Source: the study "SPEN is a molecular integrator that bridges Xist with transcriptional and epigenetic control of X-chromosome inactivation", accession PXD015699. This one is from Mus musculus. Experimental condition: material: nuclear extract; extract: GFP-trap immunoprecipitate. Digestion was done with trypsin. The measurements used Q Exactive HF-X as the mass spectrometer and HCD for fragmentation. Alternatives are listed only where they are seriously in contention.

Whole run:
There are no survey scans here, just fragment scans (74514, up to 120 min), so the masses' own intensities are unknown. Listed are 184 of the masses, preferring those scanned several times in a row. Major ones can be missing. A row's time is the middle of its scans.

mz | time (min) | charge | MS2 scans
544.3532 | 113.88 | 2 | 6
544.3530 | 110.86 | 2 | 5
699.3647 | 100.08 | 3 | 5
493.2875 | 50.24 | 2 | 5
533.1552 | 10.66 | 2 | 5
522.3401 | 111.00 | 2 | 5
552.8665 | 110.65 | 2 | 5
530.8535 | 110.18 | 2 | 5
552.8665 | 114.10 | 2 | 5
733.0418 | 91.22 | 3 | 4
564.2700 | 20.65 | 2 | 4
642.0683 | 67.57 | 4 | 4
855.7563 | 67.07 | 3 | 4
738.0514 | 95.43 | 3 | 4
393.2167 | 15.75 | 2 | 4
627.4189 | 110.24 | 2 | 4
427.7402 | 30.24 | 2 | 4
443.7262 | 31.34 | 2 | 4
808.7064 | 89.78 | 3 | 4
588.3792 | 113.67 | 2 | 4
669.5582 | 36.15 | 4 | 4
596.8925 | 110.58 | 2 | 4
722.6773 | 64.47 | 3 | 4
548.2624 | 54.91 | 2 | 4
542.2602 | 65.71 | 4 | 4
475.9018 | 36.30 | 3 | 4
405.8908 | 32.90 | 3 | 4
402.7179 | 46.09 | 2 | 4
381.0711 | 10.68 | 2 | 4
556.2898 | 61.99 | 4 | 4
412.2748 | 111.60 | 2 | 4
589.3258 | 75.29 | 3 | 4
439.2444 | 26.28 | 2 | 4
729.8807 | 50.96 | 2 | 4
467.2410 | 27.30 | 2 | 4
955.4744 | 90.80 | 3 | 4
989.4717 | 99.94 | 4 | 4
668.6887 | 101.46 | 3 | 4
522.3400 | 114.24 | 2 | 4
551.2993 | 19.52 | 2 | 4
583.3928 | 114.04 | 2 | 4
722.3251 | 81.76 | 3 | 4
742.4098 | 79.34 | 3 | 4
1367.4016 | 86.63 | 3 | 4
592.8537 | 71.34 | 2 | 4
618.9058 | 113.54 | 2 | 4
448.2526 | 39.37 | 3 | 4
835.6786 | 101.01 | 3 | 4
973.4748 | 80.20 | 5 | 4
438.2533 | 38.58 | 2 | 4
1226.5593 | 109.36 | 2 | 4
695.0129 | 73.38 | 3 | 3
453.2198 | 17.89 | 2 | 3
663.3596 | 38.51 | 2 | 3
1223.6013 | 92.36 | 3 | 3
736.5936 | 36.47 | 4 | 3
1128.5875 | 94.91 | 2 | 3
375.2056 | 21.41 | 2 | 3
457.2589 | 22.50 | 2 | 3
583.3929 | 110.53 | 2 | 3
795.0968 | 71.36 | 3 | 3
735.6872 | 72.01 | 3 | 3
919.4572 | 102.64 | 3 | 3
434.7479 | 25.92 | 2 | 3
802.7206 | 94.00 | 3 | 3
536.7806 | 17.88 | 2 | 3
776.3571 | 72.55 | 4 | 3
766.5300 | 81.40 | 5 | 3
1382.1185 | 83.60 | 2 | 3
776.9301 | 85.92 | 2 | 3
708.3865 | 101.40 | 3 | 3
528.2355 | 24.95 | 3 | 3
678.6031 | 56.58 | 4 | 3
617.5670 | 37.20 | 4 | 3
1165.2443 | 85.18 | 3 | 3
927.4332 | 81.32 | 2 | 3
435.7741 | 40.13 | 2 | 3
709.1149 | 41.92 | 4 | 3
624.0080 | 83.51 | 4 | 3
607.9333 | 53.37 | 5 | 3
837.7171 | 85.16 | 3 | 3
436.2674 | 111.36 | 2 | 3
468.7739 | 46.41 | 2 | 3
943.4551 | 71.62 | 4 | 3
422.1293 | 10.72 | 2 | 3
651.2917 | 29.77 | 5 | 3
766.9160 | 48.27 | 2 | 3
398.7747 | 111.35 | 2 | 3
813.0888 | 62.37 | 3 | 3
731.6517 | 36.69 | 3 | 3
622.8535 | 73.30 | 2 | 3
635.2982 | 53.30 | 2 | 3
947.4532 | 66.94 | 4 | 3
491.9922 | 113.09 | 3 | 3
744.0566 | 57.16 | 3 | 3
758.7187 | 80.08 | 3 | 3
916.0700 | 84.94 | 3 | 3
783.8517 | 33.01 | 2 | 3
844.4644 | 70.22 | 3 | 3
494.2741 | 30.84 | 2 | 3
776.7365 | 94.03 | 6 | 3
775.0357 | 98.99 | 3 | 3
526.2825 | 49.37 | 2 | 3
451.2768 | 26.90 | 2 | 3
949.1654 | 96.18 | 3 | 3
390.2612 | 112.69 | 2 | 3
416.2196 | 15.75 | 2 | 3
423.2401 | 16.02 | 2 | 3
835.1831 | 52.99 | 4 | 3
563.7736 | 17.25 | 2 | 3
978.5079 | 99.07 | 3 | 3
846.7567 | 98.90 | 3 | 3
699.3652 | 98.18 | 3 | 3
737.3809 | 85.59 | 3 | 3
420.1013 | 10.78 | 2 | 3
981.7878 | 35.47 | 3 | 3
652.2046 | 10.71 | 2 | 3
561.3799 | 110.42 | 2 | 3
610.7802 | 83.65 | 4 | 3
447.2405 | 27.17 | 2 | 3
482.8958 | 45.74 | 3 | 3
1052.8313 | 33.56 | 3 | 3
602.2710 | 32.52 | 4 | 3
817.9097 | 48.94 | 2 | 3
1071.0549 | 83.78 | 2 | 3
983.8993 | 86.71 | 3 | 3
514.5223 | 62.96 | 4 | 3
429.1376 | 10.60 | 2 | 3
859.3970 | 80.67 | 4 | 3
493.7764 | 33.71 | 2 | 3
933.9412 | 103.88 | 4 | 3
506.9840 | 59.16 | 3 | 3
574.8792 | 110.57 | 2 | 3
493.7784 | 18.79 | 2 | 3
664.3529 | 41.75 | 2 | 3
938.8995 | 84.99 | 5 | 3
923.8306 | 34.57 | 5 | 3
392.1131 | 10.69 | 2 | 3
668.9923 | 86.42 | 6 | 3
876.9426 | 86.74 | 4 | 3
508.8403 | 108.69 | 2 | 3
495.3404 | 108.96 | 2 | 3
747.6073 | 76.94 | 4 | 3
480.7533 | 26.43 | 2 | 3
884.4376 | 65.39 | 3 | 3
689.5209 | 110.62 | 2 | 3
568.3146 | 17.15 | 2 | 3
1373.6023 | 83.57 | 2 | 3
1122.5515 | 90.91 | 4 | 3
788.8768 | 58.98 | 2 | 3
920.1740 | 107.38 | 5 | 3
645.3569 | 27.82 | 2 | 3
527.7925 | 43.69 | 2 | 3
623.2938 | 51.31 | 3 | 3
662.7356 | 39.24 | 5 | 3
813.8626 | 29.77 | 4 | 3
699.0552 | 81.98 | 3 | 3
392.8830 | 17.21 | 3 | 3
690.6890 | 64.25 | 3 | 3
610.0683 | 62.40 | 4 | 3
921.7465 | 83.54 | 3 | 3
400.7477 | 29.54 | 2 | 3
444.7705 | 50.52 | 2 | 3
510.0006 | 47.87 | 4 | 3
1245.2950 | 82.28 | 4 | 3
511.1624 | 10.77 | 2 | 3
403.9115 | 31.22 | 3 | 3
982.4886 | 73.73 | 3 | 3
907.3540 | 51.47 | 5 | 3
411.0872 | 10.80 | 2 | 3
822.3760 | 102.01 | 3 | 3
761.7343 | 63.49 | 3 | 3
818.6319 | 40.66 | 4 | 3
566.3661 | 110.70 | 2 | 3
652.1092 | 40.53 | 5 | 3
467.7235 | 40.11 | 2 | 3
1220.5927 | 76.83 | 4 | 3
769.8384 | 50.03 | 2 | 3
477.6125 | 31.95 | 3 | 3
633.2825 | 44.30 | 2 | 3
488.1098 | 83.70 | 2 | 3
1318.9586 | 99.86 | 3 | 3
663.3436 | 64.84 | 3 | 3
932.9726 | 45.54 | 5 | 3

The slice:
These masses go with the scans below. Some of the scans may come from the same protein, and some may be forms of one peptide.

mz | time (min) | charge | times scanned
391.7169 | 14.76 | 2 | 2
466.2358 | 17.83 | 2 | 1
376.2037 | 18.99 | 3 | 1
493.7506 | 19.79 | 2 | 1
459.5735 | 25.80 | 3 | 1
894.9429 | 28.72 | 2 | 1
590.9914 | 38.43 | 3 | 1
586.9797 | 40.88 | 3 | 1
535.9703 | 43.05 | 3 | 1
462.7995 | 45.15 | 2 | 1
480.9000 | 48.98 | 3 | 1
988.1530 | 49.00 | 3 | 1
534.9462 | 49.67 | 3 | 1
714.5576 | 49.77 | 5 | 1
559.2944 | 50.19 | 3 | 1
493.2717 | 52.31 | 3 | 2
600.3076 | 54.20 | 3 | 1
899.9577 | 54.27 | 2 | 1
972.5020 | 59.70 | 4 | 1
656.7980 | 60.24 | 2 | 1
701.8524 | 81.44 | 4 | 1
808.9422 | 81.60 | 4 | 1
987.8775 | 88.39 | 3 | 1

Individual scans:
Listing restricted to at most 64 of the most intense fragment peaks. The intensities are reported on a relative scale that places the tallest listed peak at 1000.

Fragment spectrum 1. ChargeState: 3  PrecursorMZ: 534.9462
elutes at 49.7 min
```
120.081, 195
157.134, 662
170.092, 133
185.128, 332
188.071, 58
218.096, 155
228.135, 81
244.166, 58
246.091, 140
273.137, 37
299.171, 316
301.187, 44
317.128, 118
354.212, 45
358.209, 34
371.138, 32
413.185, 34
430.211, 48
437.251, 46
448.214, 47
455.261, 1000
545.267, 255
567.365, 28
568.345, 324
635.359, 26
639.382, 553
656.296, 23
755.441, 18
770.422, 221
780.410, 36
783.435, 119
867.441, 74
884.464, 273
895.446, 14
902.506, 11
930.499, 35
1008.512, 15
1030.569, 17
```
Ions assigned:
y4 448.214
y5 545.267
y5 2+ 273.137
b5 567.365
b7 783.435
b8 930.499
y6-NH3 656.296
b4-NH3 437.251
a7 755.441
a8 902.506
Imm-F 120.081
Putative IDs:
* RPSLLSEFQPGSER [fairly confident, 90%]
From: Nuclear receptor corepressor 2 (Ncor2, Q9WU42)
Probable co-eluting peptide: ALNMAIPGGPK/2 at m/z 534.80, with b2 185.128, y2 244.166, b3 299.171, y3 301.187, y4 358.209, b4 430.211, y5 455.261, y6 568.345, y7 639.382, y8 770.422, y9 884.464

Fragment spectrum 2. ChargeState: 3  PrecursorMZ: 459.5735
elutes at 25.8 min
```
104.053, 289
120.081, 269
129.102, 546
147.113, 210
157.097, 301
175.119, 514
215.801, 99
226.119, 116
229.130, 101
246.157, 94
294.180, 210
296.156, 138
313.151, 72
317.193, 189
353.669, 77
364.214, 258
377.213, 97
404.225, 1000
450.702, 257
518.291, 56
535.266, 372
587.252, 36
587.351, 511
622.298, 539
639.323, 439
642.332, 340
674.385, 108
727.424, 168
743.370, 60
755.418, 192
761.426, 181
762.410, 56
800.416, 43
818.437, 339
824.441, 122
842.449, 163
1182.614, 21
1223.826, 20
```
Ions assigned:
y1 175.119
y2 246.157
y3 317.193
y4 404.225
y5 535.266
y6 622.298
y13 2+ 639.323
b2 157.097
b7 642.332
b8 755.418
b9 842.449
y2-NH3 229.130
b9-H2O 824.441
a2 129.102
a8 727.424
Imm-M 104.053
Putative IDs:
* VGQRGSGLSMSAAR [confident, 99%]
From: Nuclear receptor corepressor 2 (Ncor2, Q9WU42)

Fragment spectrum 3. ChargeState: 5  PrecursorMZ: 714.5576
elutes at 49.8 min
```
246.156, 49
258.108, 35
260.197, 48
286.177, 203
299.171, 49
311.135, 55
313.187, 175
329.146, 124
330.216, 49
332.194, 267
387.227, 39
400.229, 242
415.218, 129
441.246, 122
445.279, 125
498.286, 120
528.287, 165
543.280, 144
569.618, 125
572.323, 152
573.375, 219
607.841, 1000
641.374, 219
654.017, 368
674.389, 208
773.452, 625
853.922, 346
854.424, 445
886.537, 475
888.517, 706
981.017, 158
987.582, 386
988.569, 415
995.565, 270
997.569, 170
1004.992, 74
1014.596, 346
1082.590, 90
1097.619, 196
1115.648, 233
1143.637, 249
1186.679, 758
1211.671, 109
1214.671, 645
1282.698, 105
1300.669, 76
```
Ions assigned:
y3 400.229
y4 528.287
y5 641.374
y9 995.565
y9 2+ 498.286
y10 1082.590
y8-NH3 2+ 441.246
Putative IDs:
* SHTDVGLLEYQHHPRDYTSHLSPGSIIQPQR [tentative, 60%]
From: Nuclear receptor corepressor 2 (Ncor2, Q9WU42), if the peptide is right
Probable co-eluting peptide: TIAEQLAEKINAK/2 at m/z 714.91, with b3 286.177, y3 332.194, b4 415.218, y4 445.279, b5 543.280, y5 573.375, y7 773.452, y8 886.537, y9 1014.596, b10 1097.619, y10 1143.637, y11 1214.671, b12 1282.698

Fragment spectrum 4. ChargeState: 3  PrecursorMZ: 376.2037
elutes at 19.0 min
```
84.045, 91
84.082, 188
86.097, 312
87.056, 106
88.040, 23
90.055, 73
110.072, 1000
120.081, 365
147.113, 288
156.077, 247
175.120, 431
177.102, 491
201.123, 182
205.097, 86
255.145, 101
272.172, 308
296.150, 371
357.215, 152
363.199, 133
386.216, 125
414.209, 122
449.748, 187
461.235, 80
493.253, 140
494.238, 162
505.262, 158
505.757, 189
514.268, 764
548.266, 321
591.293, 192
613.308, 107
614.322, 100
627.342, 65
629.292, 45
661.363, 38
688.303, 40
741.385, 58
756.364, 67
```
Ions assigned:
y1 175.120
y2 272.172
y3 386.216
y5 629.292
y7 2+ 449.748
y8 2+ 514.268
b5 627.342
b6 741.385
y2-NH3 255.145
y8-H2O 2+ 505.262
y8-NH3 2+ 505.757
a2 201.123
Imm-E-H2O 84.045
Imm-L/I 86.097
Imm-N 87.056
Putative IDs:
* VERIENNPR [confident, 99%]
From: Nuclear receptor corepressor 2 (Ncor2, Q9WU42)

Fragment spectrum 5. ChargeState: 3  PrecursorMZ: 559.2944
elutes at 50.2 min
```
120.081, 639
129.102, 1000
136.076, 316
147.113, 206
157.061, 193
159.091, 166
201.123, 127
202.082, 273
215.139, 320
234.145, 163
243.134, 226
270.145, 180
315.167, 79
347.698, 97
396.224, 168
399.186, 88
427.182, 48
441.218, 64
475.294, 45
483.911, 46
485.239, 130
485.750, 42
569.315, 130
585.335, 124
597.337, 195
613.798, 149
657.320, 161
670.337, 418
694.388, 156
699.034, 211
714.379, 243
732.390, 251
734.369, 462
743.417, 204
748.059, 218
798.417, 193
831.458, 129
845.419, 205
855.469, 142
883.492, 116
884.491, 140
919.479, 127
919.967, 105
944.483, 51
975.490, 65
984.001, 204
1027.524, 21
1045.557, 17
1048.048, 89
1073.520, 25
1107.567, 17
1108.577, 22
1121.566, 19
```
Ions assigned:
y1 147.113
y2 234.145
y6 732.390
y7 831.458
b6 714.379
b7 845.419
b8 944.483
y1-H2O 129.102
y5-H2O 585.335
Putative IDs:
* VDREITMVEQQISK [confident, 99%]
From: Nuclear receptor corepressor 2 (Ncor2, Q9WU42)

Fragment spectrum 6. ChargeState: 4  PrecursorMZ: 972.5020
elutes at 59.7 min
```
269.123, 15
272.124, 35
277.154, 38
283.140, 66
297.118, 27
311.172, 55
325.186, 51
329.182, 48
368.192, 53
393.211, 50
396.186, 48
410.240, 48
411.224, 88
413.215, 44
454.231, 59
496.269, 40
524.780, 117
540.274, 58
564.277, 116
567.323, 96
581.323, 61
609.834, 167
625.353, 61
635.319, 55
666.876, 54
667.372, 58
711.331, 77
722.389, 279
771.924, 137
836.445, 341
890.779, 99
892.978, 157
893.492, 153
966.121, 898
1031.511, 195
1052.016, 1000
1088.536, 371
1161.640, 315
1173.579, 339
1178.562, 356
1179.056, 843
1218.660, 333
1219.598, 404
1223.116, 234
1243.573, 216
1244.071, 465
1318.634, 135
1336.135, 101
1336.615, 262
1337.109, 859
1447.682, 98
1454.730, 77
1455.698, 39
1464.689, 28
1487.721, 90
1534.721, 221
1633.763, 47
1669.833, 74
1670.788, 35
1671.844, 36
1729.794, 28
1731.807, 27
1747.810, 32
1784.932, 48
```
Ions assigned:
y12 1487.721
y17 2+ 1052.016
b3 272.124
b9 2+ 496.269
b10 2+ 524.780
b11 1161.640
b11 2+ 581.323
b12 1218.660
b12 2+ 609.834
b14 2+ 722.389
b15 2+ 771.924
b16 2+ 836.445
b17 2+ 892.978
internal-GPQ 283.140
internal-PQV 325.186
internal-PQVE 454.231
Putative IDs:
* AEAAHRILEGLGPQVELPLYNQPSDTRQYHENIK [fairly confident, 90%]
From: Nuclear receptor corepressor 2 (Ncor2, Q9WU42)

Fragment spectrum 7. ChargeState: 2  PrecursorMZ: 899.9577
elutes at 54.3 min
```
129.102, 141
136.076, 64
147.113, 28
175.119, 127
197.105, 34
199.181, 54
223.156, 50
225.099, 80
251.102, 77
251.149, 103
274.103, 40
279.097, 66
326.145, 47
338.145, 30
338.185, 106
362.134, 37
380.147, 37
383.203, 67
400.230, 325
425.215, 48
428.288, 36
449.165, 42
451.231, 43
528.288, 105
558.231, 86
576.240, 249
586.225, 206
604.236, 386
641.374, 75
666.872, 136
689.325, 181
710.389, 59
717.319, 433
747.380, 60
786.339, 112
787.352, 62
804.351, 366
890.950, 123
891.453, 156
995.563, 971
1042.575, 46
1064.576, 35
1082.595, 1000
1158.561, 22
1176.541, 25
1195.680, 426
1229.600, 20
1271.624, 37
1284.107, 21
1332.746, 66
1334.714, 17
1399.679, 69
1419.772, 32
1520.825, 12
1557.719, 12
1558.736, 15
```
Ions assigned:
y1 175.119
y3 400.230
y4 528.288
y5 641.374
y9 995.563
y10 1082.595
y11 1195.680
y12 1332.746
y12 2+ 666.872
y13 1419.772
y13 2+ 710.389
y14 1520.825
b2 279.097
b3 380.147
b5 604.236
b6 717.319
b7 804.351
b12 1271.624
b13 1399.679
y3-NH3 383.203
y10-H2O 1064.576
b3-H2O 362.134
b4-H2O 449.165
b5-H2O 586.225
b7-H2O 786.339
a2 251.102
a5 576.240
a6 689.325
parent-H2O 2+ 890.950
internal-SH-CO 197.105
internal-HL-CO 223.156
internal-SH 225.099
internal-HL 251.149
internal-TSH 326.145
internal-SHL 338.185
internal-SHLS 425.215
Imm-Y 136.076
parent-H2O 2+ isotope 891.453
Putative IDs:
* DYTSHLSPGSIIQPQR [confident, 99%]
From: Nuclear receptor corepressor 2 (Ncor2, Q9WU42)

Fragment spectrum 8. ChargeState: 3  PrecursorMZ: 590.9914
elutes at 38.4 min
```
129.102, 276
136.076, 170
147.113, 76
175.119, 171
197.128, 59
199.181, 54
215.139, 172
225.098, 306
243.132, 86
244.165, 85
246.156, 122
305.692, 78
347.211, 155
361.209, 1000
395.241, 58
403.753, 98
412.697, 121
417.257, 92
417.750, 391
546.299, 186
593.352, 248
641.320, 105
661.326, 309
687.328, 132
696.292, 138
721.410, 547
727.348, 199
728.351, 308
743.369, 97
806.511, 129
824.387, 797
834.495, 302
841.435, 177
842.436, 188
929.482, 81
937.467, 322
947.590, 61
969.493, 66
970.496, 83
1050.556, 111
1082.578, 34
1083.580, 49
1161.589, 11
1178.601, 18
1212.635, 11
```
Ions assigned:
y1 147.113
y3 417.257
y4 546.299
y5 661.326
y6 824.387
y6 2+ 412.697
y7 937.467
y8 1050.556
b5 593.352
b6 721.410
b6 2+ 361.209
b7 834.495
b7 2+ 417.750
y1-H2O 129.102
y9-NH3 1161.589
Imm-Y 136.076
Putative IDs:
* HRSIVQIIYDENRK [tentative, 50%]
* HRSLVQIIYDENRK [tentative, 50%]
From: Nuclear receptor corepressor 2 (Ncor2, Q9WU42) (or a close relative)

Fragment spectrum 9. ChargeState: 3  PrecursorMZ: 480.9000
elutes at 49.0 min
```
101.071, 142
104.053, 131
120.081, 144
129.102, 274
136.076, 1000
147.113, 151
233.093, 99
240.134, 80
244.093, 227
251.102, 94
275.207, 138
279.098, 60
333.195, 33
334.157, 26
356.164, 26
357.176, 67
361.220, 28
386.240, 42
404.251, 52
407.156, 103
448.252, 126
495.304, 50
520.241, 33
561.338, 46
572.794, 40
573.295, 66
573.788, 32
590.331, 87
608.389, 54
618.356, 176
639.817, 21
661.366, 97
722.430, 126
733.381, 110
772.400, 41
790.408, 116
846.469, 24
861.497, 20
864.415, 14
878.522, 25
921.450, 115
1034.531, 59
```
Ions assigned:
y1 147.113
y2 275.207
y3 404.251
y4 590.331
y5 661.366
y6 790.408
y7 921.450
y8 1034.531
b2 279.098
b3 407.156
b4 520.241
y1-H2O 129.102
y3-H2O 386.240
y6-H2O 772.400
y9-H2O 2+ 572.794
a2 251.102
internal-DQ 244.093
internal-DQL 357.176
Imm-Q 101.071
Imm-M 104.053
Imm-Y 136.076
Putative IDs:
* YDQLMEAWEKK [confident, 99%]
From: Nuclear receptor corepressor 2 (Ncor2, Q9WU42) (or a close relative)

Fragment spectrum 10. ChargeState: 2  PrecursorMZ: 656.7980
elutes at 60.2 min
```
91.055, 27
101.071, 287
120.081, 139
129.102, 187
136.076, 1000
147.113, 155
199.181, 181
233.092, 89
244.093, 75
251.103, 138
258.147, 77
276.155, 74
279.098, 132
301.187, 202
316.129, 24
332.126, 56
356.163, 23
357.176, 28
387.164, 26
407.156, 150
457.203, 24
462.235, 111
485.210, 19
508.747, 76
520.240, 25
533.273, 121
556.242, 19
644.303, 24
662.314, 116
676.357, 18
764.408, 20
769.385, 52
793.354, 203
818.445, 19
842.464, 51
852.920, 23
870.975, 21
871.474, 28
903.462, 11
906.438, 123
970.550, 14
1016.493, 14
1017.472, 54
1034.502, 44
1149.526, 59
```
Compared with scan 9, this peptide measures about 128.10 Da lighter. Shared peaks include that scan's b2, b3, b4 and y1. Moved by the same mass: scan 9's y3 to 276.155 (y2 here), y4 to 462.235 (y3 here), y5 to 533.273 (y4 here), y6 to 662.314 (y5 here), y7 to 793.354 (y6 here).
Ions assigned:
y1 147.113
y2 276.155
y3 462.235
y4 533.273
y5 662.314
y6 793.354
y7 906.438
y8 1034.502
y9 1149.526
b2 279.098
b3 407.156
b4 520.240
y1-H2O 129.102
y2-H2O 258.147
y5-H2O 644.303
y8-H2O 1016.493
y8-NH3 1017.472
y8-H2O 2+ 508.747
a2 251.103
internal-DQ 244.093
internal-WE 316.129
internal-MEA 332.126
internal-DQL 357.176
internal-EAW 387.164
Imm-Q 101.071
Imm-Y 136.076
Putative IDs:
* YDQLMEAWEK [confident, 99%]
From: Nuclear receptor corepressor 2 (Ncor2, Q9WU42) (or a close relative)

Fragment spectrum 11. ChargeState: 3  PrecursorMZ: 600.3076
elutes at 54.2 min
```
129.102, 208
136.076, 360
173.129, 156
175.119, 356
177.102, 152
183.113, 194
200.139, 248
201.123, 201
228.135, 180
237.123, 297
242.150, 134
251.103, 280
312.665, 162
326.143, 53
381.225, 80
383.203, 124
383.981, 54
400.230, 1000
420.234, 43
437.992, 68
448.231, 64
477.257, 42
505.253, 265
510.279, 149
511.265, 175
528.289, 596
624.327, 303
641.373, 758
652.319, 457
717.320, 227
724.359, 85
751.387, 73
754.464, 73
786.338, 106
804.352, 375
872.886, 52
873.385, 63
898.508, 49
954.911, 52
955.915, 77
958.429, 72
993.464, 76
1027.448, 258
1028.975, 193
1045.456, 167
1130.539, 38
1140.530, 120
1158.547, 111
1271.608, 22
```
Same neutral mass as scan 7, in a different charge state and at about the same time. Recurring here: scan 7's b6, b7, y1, y3, y4 and y5.
Ions assigned:
y1 175.119
y3 400.230
y4 528.289
y5 641.373
y6 754.464
y8 898.508
b6 717.320
b7 804.352
b9 958.429
b10 1045.456
b11 1158.547
y3-NH3 383.203
y4-H2O 510.279
y4-NH3 511.265
b7-H2O 786.338
b10-H2O 1027.448
b11-H2O 1140.530
a2 251.103
internal-LS-CO 173.129
internal-LS-H2O 183.113
internal-LS 201.123
internal-IQ 242.150
Imm-Y 136.076
Putative IDs:
* DYTSHLSPGSIIQPQR [confident, 99%]
From: Nuclear receptor corepressor 2 (Ncor2, Q9WU42)

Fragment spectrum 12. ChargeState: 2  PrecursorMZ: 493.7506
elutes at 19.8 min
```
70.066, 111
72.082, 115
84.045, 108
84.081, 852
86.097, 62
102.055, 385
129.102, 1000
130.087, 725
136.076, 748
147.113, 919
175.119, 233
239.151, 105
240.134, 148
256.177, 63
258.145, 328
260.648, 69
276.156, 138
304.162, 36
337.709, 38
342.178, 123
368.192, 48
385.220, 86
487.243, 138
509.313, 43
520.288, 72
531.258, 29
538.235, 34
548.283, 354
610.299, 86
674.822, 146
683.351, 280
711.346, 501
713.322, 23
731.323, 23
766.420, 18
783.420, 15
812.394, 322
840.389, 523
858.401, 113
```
Ions assigned:
y1 147.113
y2 276.156
y5 731.323
b2 256.177
b3 385.220
b4 548.283
b5 711.346
b6 840.389
y1-H2O 129.102
y1-NH3 130.087
y2-H2O 258.145
b2-NH3 239.151
b3-NH3 368.192
b4-NH3 531.258
a4 520.288
a5 683.351
a6 812.394
Imm-V 72.082
Imm-E-H2O 84.045
Imm-K-NH3 84.081
Imm-E 102.055
Imm-Y 136.076
Putative IDs:
* VREYYEK [confident, 99%]
From: Nuclear receptor corepressor 2 (Ncor2, Q9WU42)

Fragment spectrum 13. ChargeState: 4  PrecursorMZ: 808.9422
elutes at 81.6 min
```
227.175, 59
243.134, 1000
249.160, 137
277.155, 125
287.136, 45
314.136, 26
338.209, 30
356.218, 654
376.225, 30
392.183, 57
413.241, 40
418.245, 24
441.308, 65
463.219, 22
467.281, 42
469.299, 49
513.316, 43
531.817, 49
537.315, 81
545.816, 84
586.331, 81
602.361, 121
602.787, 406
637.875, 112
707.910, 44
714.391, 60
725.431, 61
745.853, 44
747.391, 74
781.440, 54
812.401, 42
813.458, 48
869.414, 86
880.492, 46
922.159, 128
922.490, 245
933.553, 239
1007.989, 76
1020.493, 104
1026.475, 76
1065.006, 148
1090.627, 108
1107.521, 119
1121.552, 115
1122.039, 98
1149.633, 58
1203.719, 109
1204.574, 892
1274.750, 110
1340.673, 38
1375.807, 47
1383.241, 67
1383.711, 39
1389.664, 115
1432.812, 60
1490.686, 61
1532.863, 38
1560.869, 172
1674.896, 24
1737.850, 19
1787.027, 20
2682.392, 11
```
Ions assigned:
y3 418.245
y6 747.391
y9 1020.493
y10 1107.521
y11 1204.574
y11 2+ 602.787
y13 1389.664
y14 1490.686
y14 2+ 745.853
y26 3+ 922.159
b2 243.134
b3 356.218
b4 469.299
b3-H2O 338.209
a4 441.308
internal-LL 227.175
internal-TGQ 287.136
internal-PDT 314.136
y26 3+ isotope 922.490
Putative IDs:
* LELLPDTLLRPSPLLATGQPSGSEDLTKDR [fairly confident, 90%]
From: Nuclear receptor corepressor 2 (Ncor2, Q9WU42)

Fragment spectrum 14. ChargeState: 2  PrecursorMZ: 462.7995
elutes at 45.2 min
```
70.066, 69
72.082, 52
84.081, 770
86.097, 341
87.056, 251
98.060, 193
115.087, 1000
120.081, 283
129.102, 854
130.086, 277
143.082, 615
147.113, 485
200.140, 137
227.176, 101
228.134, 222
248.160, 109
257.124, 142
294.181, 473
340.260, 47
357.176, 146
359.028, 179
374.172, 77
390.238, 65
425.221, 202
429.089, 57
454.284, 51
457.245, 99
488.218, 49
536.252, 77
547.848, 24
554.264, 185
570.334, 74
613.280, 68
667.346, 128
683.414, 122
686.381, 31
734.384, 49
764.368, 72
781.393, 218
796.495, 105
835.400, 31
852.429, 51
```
Ions assigned:
y1 147.113
y2 294.181
y3 457.245
y4 570.334
y5 683.414
y6 796.495
y1-H2O 129.102
y1-NH3 130.086
y6-NH3 2+ 390.238
parent-NH3 2+ 454.284
internal-LIL 340.260
Imm-K-NH3 84.081
Imm-L/I 86.097
Imm-F 120.081
Putative IDs:
* KLILYFK [confident, 99%]
From: Nuclear receptor corepressor 2 (Ncor2, Q9WU42)
Probable co-eluting peptide: AANLEMFK/2 at m/z 462.24, with b2 143.082, b3 257.124, y3 425.221, y4 554.264, y5 667.346, y6 781.393, y7 852.429

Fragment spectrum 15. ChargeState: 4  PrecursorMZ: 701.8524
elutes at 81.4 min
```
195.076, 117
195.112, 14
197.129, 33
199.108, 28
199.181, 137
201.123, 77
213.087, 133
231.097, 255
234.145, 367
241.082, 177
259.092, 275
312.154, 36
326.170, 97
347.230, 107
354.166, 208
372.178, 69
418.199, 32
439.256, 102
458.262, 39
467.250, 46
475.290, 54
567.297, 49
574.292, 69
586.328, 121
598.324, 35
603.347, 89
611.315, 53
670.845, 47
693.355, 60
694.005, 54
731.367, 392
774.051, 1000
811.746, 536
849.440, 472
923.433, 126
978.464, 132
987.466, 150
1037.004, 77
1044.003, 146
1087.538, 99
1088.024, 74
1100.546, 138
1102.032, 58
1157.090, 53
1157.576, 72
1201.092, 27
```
Ions assigned:
y2 234.145
y3 347.230
y4 475.290
y5 603.347
y17 3+ 693.355
y18 3+ 731.367
y19 3+ 774.051
y20 3+ 811.746
y21 3+ 849.440
b2 259.092
b3 372.178
b16 2+ 987.466
b17 2+ 1037.004
y4-NH3 458.262
y5-NH3 586.328
y18-H2O 2+ 1087.538
y18-NH3 2+ 1088.024
b2-H2O 241.082
b3-H2O 354.166
b4-H2O 467.250
b16-H2O 2+ 978.464
a2 231.097
internal-IS 201.123
Putative IDs:
* EELIQNMDRVDREITMVEQQISK [confident, 99%]
From: Nuclear receptor corepressor 2 (Ncor2, Q9WU42)

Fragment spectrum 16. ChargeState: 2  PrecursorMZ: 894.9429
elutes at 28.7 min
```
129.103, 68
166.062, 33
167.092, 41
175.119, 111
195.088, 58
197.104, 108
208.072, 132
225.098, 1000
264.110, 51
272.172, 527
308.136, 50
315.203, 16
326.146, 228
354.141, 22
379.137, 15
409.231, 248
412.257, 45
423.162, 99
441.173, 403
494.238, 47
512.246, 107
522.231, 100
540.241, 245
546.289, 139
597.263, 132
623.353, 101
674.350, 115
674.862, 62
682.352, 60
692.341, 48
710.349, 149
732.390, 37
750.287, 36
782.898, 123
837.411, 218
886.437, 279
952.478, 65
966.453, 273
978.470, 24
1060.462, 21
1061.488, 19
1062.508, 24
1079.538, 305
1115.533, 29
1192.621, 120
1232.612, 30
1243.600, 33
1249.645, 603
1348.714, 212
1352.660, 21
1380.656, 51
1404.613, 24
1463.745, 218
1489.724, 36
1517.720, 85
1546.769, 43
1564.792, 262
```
Ions assigned:
y1 175.119
y2 272.172
y3 409.231
y4 546.289
y5 674.350
y6 837.411
y7 966.453
y8 1079.538
y9 1192.621
y10 1249.645
y11 1348.714
y11 2+ 674.862
y12 1463.745
y13 1564.792
y13 2+ 782.898
b2 225.098
b3 326.146
b4 441.173
b5 540.241
b6 597.263
b7 710.349
b9 952.478
b10 1115.533
b11 1243.600
b12 1380.656
b13 1517.720
y8-NH3 1062.508
y10-NH3 1232.612
y13-H2O 1546.769
b3-H2O 308.136
b4-H2O 423.162
b5-H2O 522.231
b7-H2O 692.341
a2 197.104
a5 512.246
a7 682.352
a12 1352.660
a13 1489.724
parent-NH3 2+ 886.437
internal-HTD 354.141
Putative IDs:
* SHTDVGLLEYQHHPR [confident, 99%]
From: Nuclear receptor corepressor 2 (Ncor2, Q9WU42)

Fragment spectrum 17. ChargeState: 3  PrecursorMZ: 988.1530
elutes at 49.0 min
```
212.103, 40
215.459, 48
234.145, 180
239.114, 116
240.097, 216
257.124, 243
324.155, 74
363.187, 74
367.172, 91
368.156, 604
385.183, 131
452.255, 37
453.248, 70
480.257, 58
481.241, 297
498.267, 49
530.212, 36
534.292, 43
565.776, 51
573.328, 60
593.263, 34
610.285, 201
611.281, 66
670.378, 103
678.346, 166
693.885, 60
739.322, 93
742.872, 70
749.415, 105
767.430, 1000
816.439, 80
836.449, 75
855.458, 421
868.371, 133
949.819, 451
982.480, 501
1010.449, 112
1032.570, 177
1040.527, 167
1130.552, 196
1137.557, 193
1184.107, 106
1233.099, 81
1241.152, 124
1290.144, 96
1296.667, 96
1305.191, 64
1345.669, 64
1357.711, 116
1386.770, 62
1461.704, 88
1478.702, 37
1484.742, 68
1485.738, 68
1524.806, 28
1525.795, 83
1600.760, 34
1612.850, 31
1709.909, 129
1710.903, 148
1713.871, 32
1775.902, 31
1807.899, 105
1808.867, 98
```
Ions assigned:
y2 234.145
y3 363.187
y5 573.328
y6 670.378
y7 767.430
y10 1130.552
y10 2+ 565.776
y13 1484.742
y13 2+ 742.872
y16 1807.899
y22 2+ 1233.099
b2 257.124
b3 385.183
b4 498.267
b13 1478.702
y7-H2O 749.415
y8-H3PO4 836.449
y10-H3PO4 1032.570
y13-H3PO4 1386.770
y13-H3PO4 2+ 693.885
y15-H3PO4 1612.850
y16-H3PO4 1709.909
y16-H3PO4 2+ 855.458
y22-H3PO4 2+ 1184.107
b2-H2O 239.114
b2-NH3 240.097
b3-H2O 367.172
b3-NH3 368.156
b4-H2O 480.257
b4-NH3 481.241
b5-NH3 610.285
b6-NH3 739.322
b7-NH3 868.371
b9-NH3 1010.449
b10-H2O 1137.557
parent-NH3 3+ 982.480
internal-PPE 324.155
internal-PPPIE 534.292
internal-PPEPEK 678.346
y13 isotope 1485.738
y16-H3PO4 isotope 1710.903
Putative IDs:
* QQQLEEEAAKPPEPEKPVS[Phospho]PPPIESK [confident, 99%]
From: Nuclear receptor corepressor 2 (Ncor2, Q9WU42)

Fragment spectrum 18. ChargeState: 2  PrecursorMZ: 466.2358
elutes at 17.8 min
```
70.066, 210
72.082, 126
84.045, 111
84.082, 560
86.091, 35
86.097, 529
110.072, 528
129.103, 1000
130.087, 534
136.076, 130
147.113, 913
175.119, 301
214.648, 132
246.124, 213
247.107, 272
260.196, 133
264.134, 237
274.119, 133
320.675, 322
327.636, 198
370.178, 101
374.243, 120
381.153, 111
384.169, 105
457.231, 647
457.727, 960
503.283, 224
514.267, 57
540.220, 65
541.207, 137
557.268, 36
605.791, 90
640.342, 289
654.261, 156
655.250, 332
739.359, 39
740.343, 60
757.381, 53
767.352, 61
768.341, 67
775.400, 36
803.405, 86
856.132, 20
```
Ions assigned:
y1 147.113
y2 260.196
y3 374.243
y4 503.283
y5 640.342
y5 2+ 320.675
y6 803.405
y1-H2O 129.103
y1-NH3 130.087
b2-H2O 274.119
b4-H2O 540.220
b4-NH3 541.207
b5-H2O 654.261
b5-NH3 655.250
b5-H2O 2+ 327.636
b6-H2O 767.352
a2 264.134
parent-H2O 2+ 457.231
parent-NH3 2+ 457.727
internal-HEN 381.153
Imm-E-H2O 84.045
Imm-K-NH3 84.082
Imm-L/I 86.097
Imm-H 110.072
Imm-Y 136.076
Putative IDs:
* QYHENIK [confident, 99%]
From: Nuclear receptor corepressor 2 (Ncor2, Q9WU42)

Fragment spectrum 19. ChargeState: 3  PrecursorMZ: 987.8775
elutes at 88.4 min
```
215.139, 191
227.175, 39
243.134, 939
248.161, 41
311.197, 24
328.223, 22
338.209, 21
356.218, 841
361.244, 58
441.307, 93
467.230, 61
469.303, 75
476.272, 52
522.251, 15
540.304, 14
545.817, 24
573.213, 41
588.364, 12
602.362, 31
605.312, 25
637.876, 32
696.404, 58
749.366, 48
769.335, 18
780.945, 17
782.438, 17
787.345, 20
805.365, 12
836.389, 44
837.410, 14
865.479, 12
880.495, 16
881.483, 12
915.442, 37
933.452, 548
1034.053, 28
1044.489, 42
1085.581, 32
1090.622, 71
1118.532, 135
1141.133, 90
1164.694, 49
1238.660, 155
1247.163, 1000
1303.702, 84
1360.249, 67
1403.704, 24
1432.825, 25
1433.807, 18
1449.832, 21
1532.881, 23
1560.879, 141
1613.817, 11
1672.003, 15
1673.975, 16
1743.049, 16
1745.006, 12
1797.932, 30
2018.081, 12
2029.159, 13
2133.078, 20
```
Against scan 13, this peptide measures about 271.13 Da lighter. The peaks in common include that scan's b2, b3 and b4. Shifted by that mass, divided by the ion's charge: scan 13's y6 to 476.272 (y4 here), y9 to 749.366 (y7 here), y11 to 933.452 (y9 here), y11 2+ to 467.230 (y9 2+ here), y13 to 1118.532 (y11 here).
Ions assigned:
y2 248.161
y3 361.244
y4 476.272
y5 605.312
y7 749.366
y9 933.452
y9 2+ 467.230
y11 1118.532
y14 1403.704
y18 1797.932
y20 2+ 1034.053
y22 2+ 1141.133
y24 2+ 1247.163
y25 2+ 1303.702
y26 2+ 1360.249
b2 243.134
b3 356.218
b4 469.303
b10 1164.694
b15 1672.003
b16 1743.049
b19 2029.159
y9-H2O 915.442
y10-NH3 1044.489
y10-H2O 2+ 522.251
y24-NH3 2+ 1238.660
b3-H2O 338.209
a2 215.139
a3 328.223
a4 441.307
internal-LL 227.175
internal-PDTLL 540.304
internal-PSGSED 573.213
internal-PDTLLR 696.404
Putative IDs:
* LELLPDTLLRPSPLLATGQPSGSEDLTK [confident, 99%]
From: Nuclear receptor corepressor 2 (Ncor2, Q9WU42)

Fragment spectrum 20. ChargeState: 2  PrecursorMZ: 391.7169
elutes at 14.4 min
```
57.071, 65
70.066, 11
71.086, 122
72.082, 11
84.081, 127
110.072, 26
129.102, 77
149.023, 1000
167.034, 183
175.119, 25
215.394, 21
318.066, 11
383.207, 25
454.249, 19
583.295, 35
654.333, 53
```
Ions assigned:
y1 175.119
y4 454.249
y5 583.295
y6 654.333
parent-NH3 2+ 383.207
Imm-K-NH3 84.081
Imm-H 110.072
Putative IDs:
* KAEAAHR [fairly confident, 90%]
From: Nuclear receptor corepressor 2 (Ncor2, Q9WU42)

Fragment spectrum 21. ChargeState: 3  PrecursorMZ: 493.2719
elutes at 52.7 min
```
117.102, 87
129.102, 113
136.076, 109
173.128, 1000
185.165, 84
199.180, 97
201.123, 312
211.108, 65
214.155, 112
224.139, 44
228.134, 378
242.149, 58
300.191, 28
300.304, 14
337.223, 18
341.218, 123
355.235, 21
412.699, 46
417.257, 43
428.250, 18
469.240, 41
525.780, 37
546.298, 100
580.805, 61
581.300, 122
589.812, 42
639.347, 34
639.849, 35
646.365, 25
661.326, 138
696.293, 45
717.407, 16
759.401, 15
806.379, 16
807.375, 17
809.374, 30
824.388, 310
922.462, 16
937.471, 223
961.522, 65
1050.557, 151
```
Ions assigned:
y3 417.257
y4 546.298
y5 661.326
y6 824.388
y6 2+ 412.699
y7 937.471
y7 2+ 469.240
y8 1050.557
y8 2+ 525.780
y9 2+ 589.812
y10 2+ 639.347
b2 201.123
b3 300.191
b4 428.250
y1-H2O 129.102
y6-H2O 806.379
y9-H2O 2+ 580.805
y9-NH3 2+ 581.300
a2 173.128
internal-QI-CO 214.155
internal-VQ 228.134
internal-QI 242.149
internal-IVQ 341.218
internal-QII 355.235
Imm-Y 136.076
y10 2+ isotope 639.849
Putative IDs:
* SIVQIIYDENRK [tentative, 50%]
* SLVQIIYDENRK [tentative, 50%]
From: Nuclear receptor corepressor 2 (Ncor2, Q9WU42) (or a close relative)

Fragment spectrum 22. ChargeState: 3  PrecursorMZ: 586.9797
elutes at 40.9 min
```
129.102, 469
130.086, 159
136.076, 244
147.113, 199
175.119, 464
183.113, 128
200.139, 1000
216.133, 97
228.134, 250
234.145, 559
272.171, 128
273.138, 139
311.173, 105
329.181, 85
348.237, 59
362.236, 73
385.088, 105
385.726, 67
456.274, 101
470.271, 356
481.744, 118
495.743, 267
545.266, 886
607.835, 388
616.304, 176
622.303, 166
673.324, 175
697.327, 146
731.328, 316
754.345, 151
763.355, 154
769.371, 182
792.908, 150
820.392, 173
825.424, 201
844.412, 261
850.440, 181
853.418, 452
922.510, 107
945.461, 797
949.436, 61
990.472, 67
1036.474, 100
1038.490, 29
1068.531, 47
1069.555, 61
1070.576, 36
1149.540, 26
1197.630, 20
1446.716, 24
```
Ions assigned:
y1 175.119
y5 545.266
y5 2+ 273.138
y6 673.324
y7 820.392
y8 949.436
y9 1036.474
y13 1446.716
b6 2+ 362.236
b8 2+ 470.271
b10 2+ 607.835
b14 2+ 792.908
b8-NH3 922.510
b10-NH3 1197.630
Putative IDs:
* RRPSLLSEFQPGSER [confident, 99%]
From: Nuclear receptor corepressor 2 (Ncor2, Q9WU42)
Probable co-eluting peptide: NITLDDASAPR/2 at m/z 586.80, with b2 228.134, y2 272.171, b3 329.181, y6 616.304, y7 731.328, y8 844.412, y9 945.461

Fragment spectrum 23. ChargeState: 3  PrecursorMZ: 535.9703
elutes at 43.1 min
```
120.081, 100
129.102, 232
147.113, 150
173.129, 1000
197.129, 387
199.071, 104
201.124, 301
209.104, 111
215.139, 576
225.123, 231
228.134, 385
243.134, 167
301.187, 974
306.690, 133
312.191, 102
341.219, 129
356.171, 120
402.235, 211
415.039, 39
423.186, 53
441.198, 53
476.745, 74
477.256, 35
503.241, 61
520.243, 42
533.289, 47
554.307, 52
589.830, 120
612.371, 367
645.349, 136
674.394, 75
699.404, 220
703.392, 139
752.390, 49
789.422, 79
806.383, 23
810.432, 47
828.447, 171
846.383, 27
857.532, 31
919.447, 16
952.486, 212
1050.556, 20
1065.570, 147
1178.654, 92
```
Ions assigned:
y1 147.113
y5 674.394
y6 789.422
y7 952.486
y7 2+ 476.745
y8 1065.570
y8 2+ 533.289
y9 1178.654
y9 2+ 589.830
y11 2+ 703.392
b2 201.124
y1-H2O 129.102
y10-NH3 2+ 645.349
a2 173.129
internal-IVQ 341.219
Putative IDs:
* SIVQIIYDENRKK [tentative, 50%]
* SLVQIIYDENRKK [tentative, 50%]
From: Nuclear receptor corepressor 2 (Ncor2, Q9WU42) (or a close relative)
Probable co-eluting peptide: ELESPLTPGK/2 at m/z 535.79, with b2 243.134, y3 301.187, y4 402.235, y6 612.371, y7 699.404, y8 828.447

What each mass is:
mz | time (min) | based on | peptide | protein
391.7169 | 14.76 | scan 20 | KAEAAHR | Ncor2
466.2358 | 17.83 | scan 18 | QYHENIK | Ncor2
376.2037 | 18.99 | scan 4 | VERIENNPR | Ncor2
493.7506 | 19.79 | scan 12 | VREYYEK | Ncor2
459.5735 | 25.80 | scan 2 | VGQRGSGLSMSAAR | Ncor2
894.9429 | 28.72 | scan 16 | SHTDVGLLEYQHHPR | Ncor2
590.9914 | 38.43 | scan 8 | HRSIVQIIYDENRK (I or L uncertain) | Ncor2 (or a close relative)
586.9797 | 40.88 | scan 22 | RRPSLLSEFQPGSER | Ncor2
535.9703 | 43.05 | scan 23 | SIVQIIYDENRKK (I or L uncertain) | Ncor2 (or a close relative)
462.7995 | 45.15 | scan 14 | KLILYFK | Ncor2
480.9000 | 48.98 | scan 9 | YDQLMEAWEKK | Ncor2 (or a close relative)
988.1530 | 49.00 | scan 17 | QQQLEEEAAKPPEPEKPVS[Phospho]PPPIESK | Ncor2
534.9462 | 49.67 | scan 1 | RPSLLSEFQPGSER | Ncor2
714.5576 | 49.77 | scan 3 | SHTDVGLLEYQHHPRDYTSHLSPGSIIQPQR (uncertain) | Ncor2, if the peptide is right
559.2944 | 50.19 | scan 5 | VDREITMVEQQISK | Ncor2
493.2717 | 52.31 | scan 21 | SIVQIIYDENRK (I or L uncertain) | Ncor2 (or a close relative)
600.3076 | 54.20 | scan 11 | DYTSHLSPGSIIQPQR | Ncor2
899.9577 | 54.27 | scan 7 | DYTSHLSPGSIIQPQR | Ncor2
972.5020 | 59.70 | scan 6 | AEAAHRILEGLGPQVELPLYNQPSDTRQYHENIK | Ncor2
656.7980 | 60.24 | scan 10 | YDQLMEAWEK | Ncor2 (or a close relative)
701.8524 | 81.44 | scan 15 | EELIQNMDRVDREITMVEQQISK | Ncor2
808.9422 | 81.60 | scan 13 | LELLPDTLLRPSPLLATGQPSGSEDLTKDR | Ncor2
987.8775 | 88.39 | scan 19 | LELLPDTLLRPSPLLATGQPSGSEDLTK | Ncor2

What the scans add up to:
- Scans 1, 2, 4, 5, 6, 7, 8, 9, 10, 11, 12, 13, 14, 15, 16, 17, 18, 19, 20, 21, 22 and 23: 21 peptides of Nuclear receptor corepressor 2 (Ncor2, Q9WU42). These scans cover residues 33-78, 110-139, 170-192, 197-271, 279-285, 302-321, 329-335 and 354-367 of its 2472 residues. 5 of the peptides could also come from a close relative. Scan 3 may belong here too.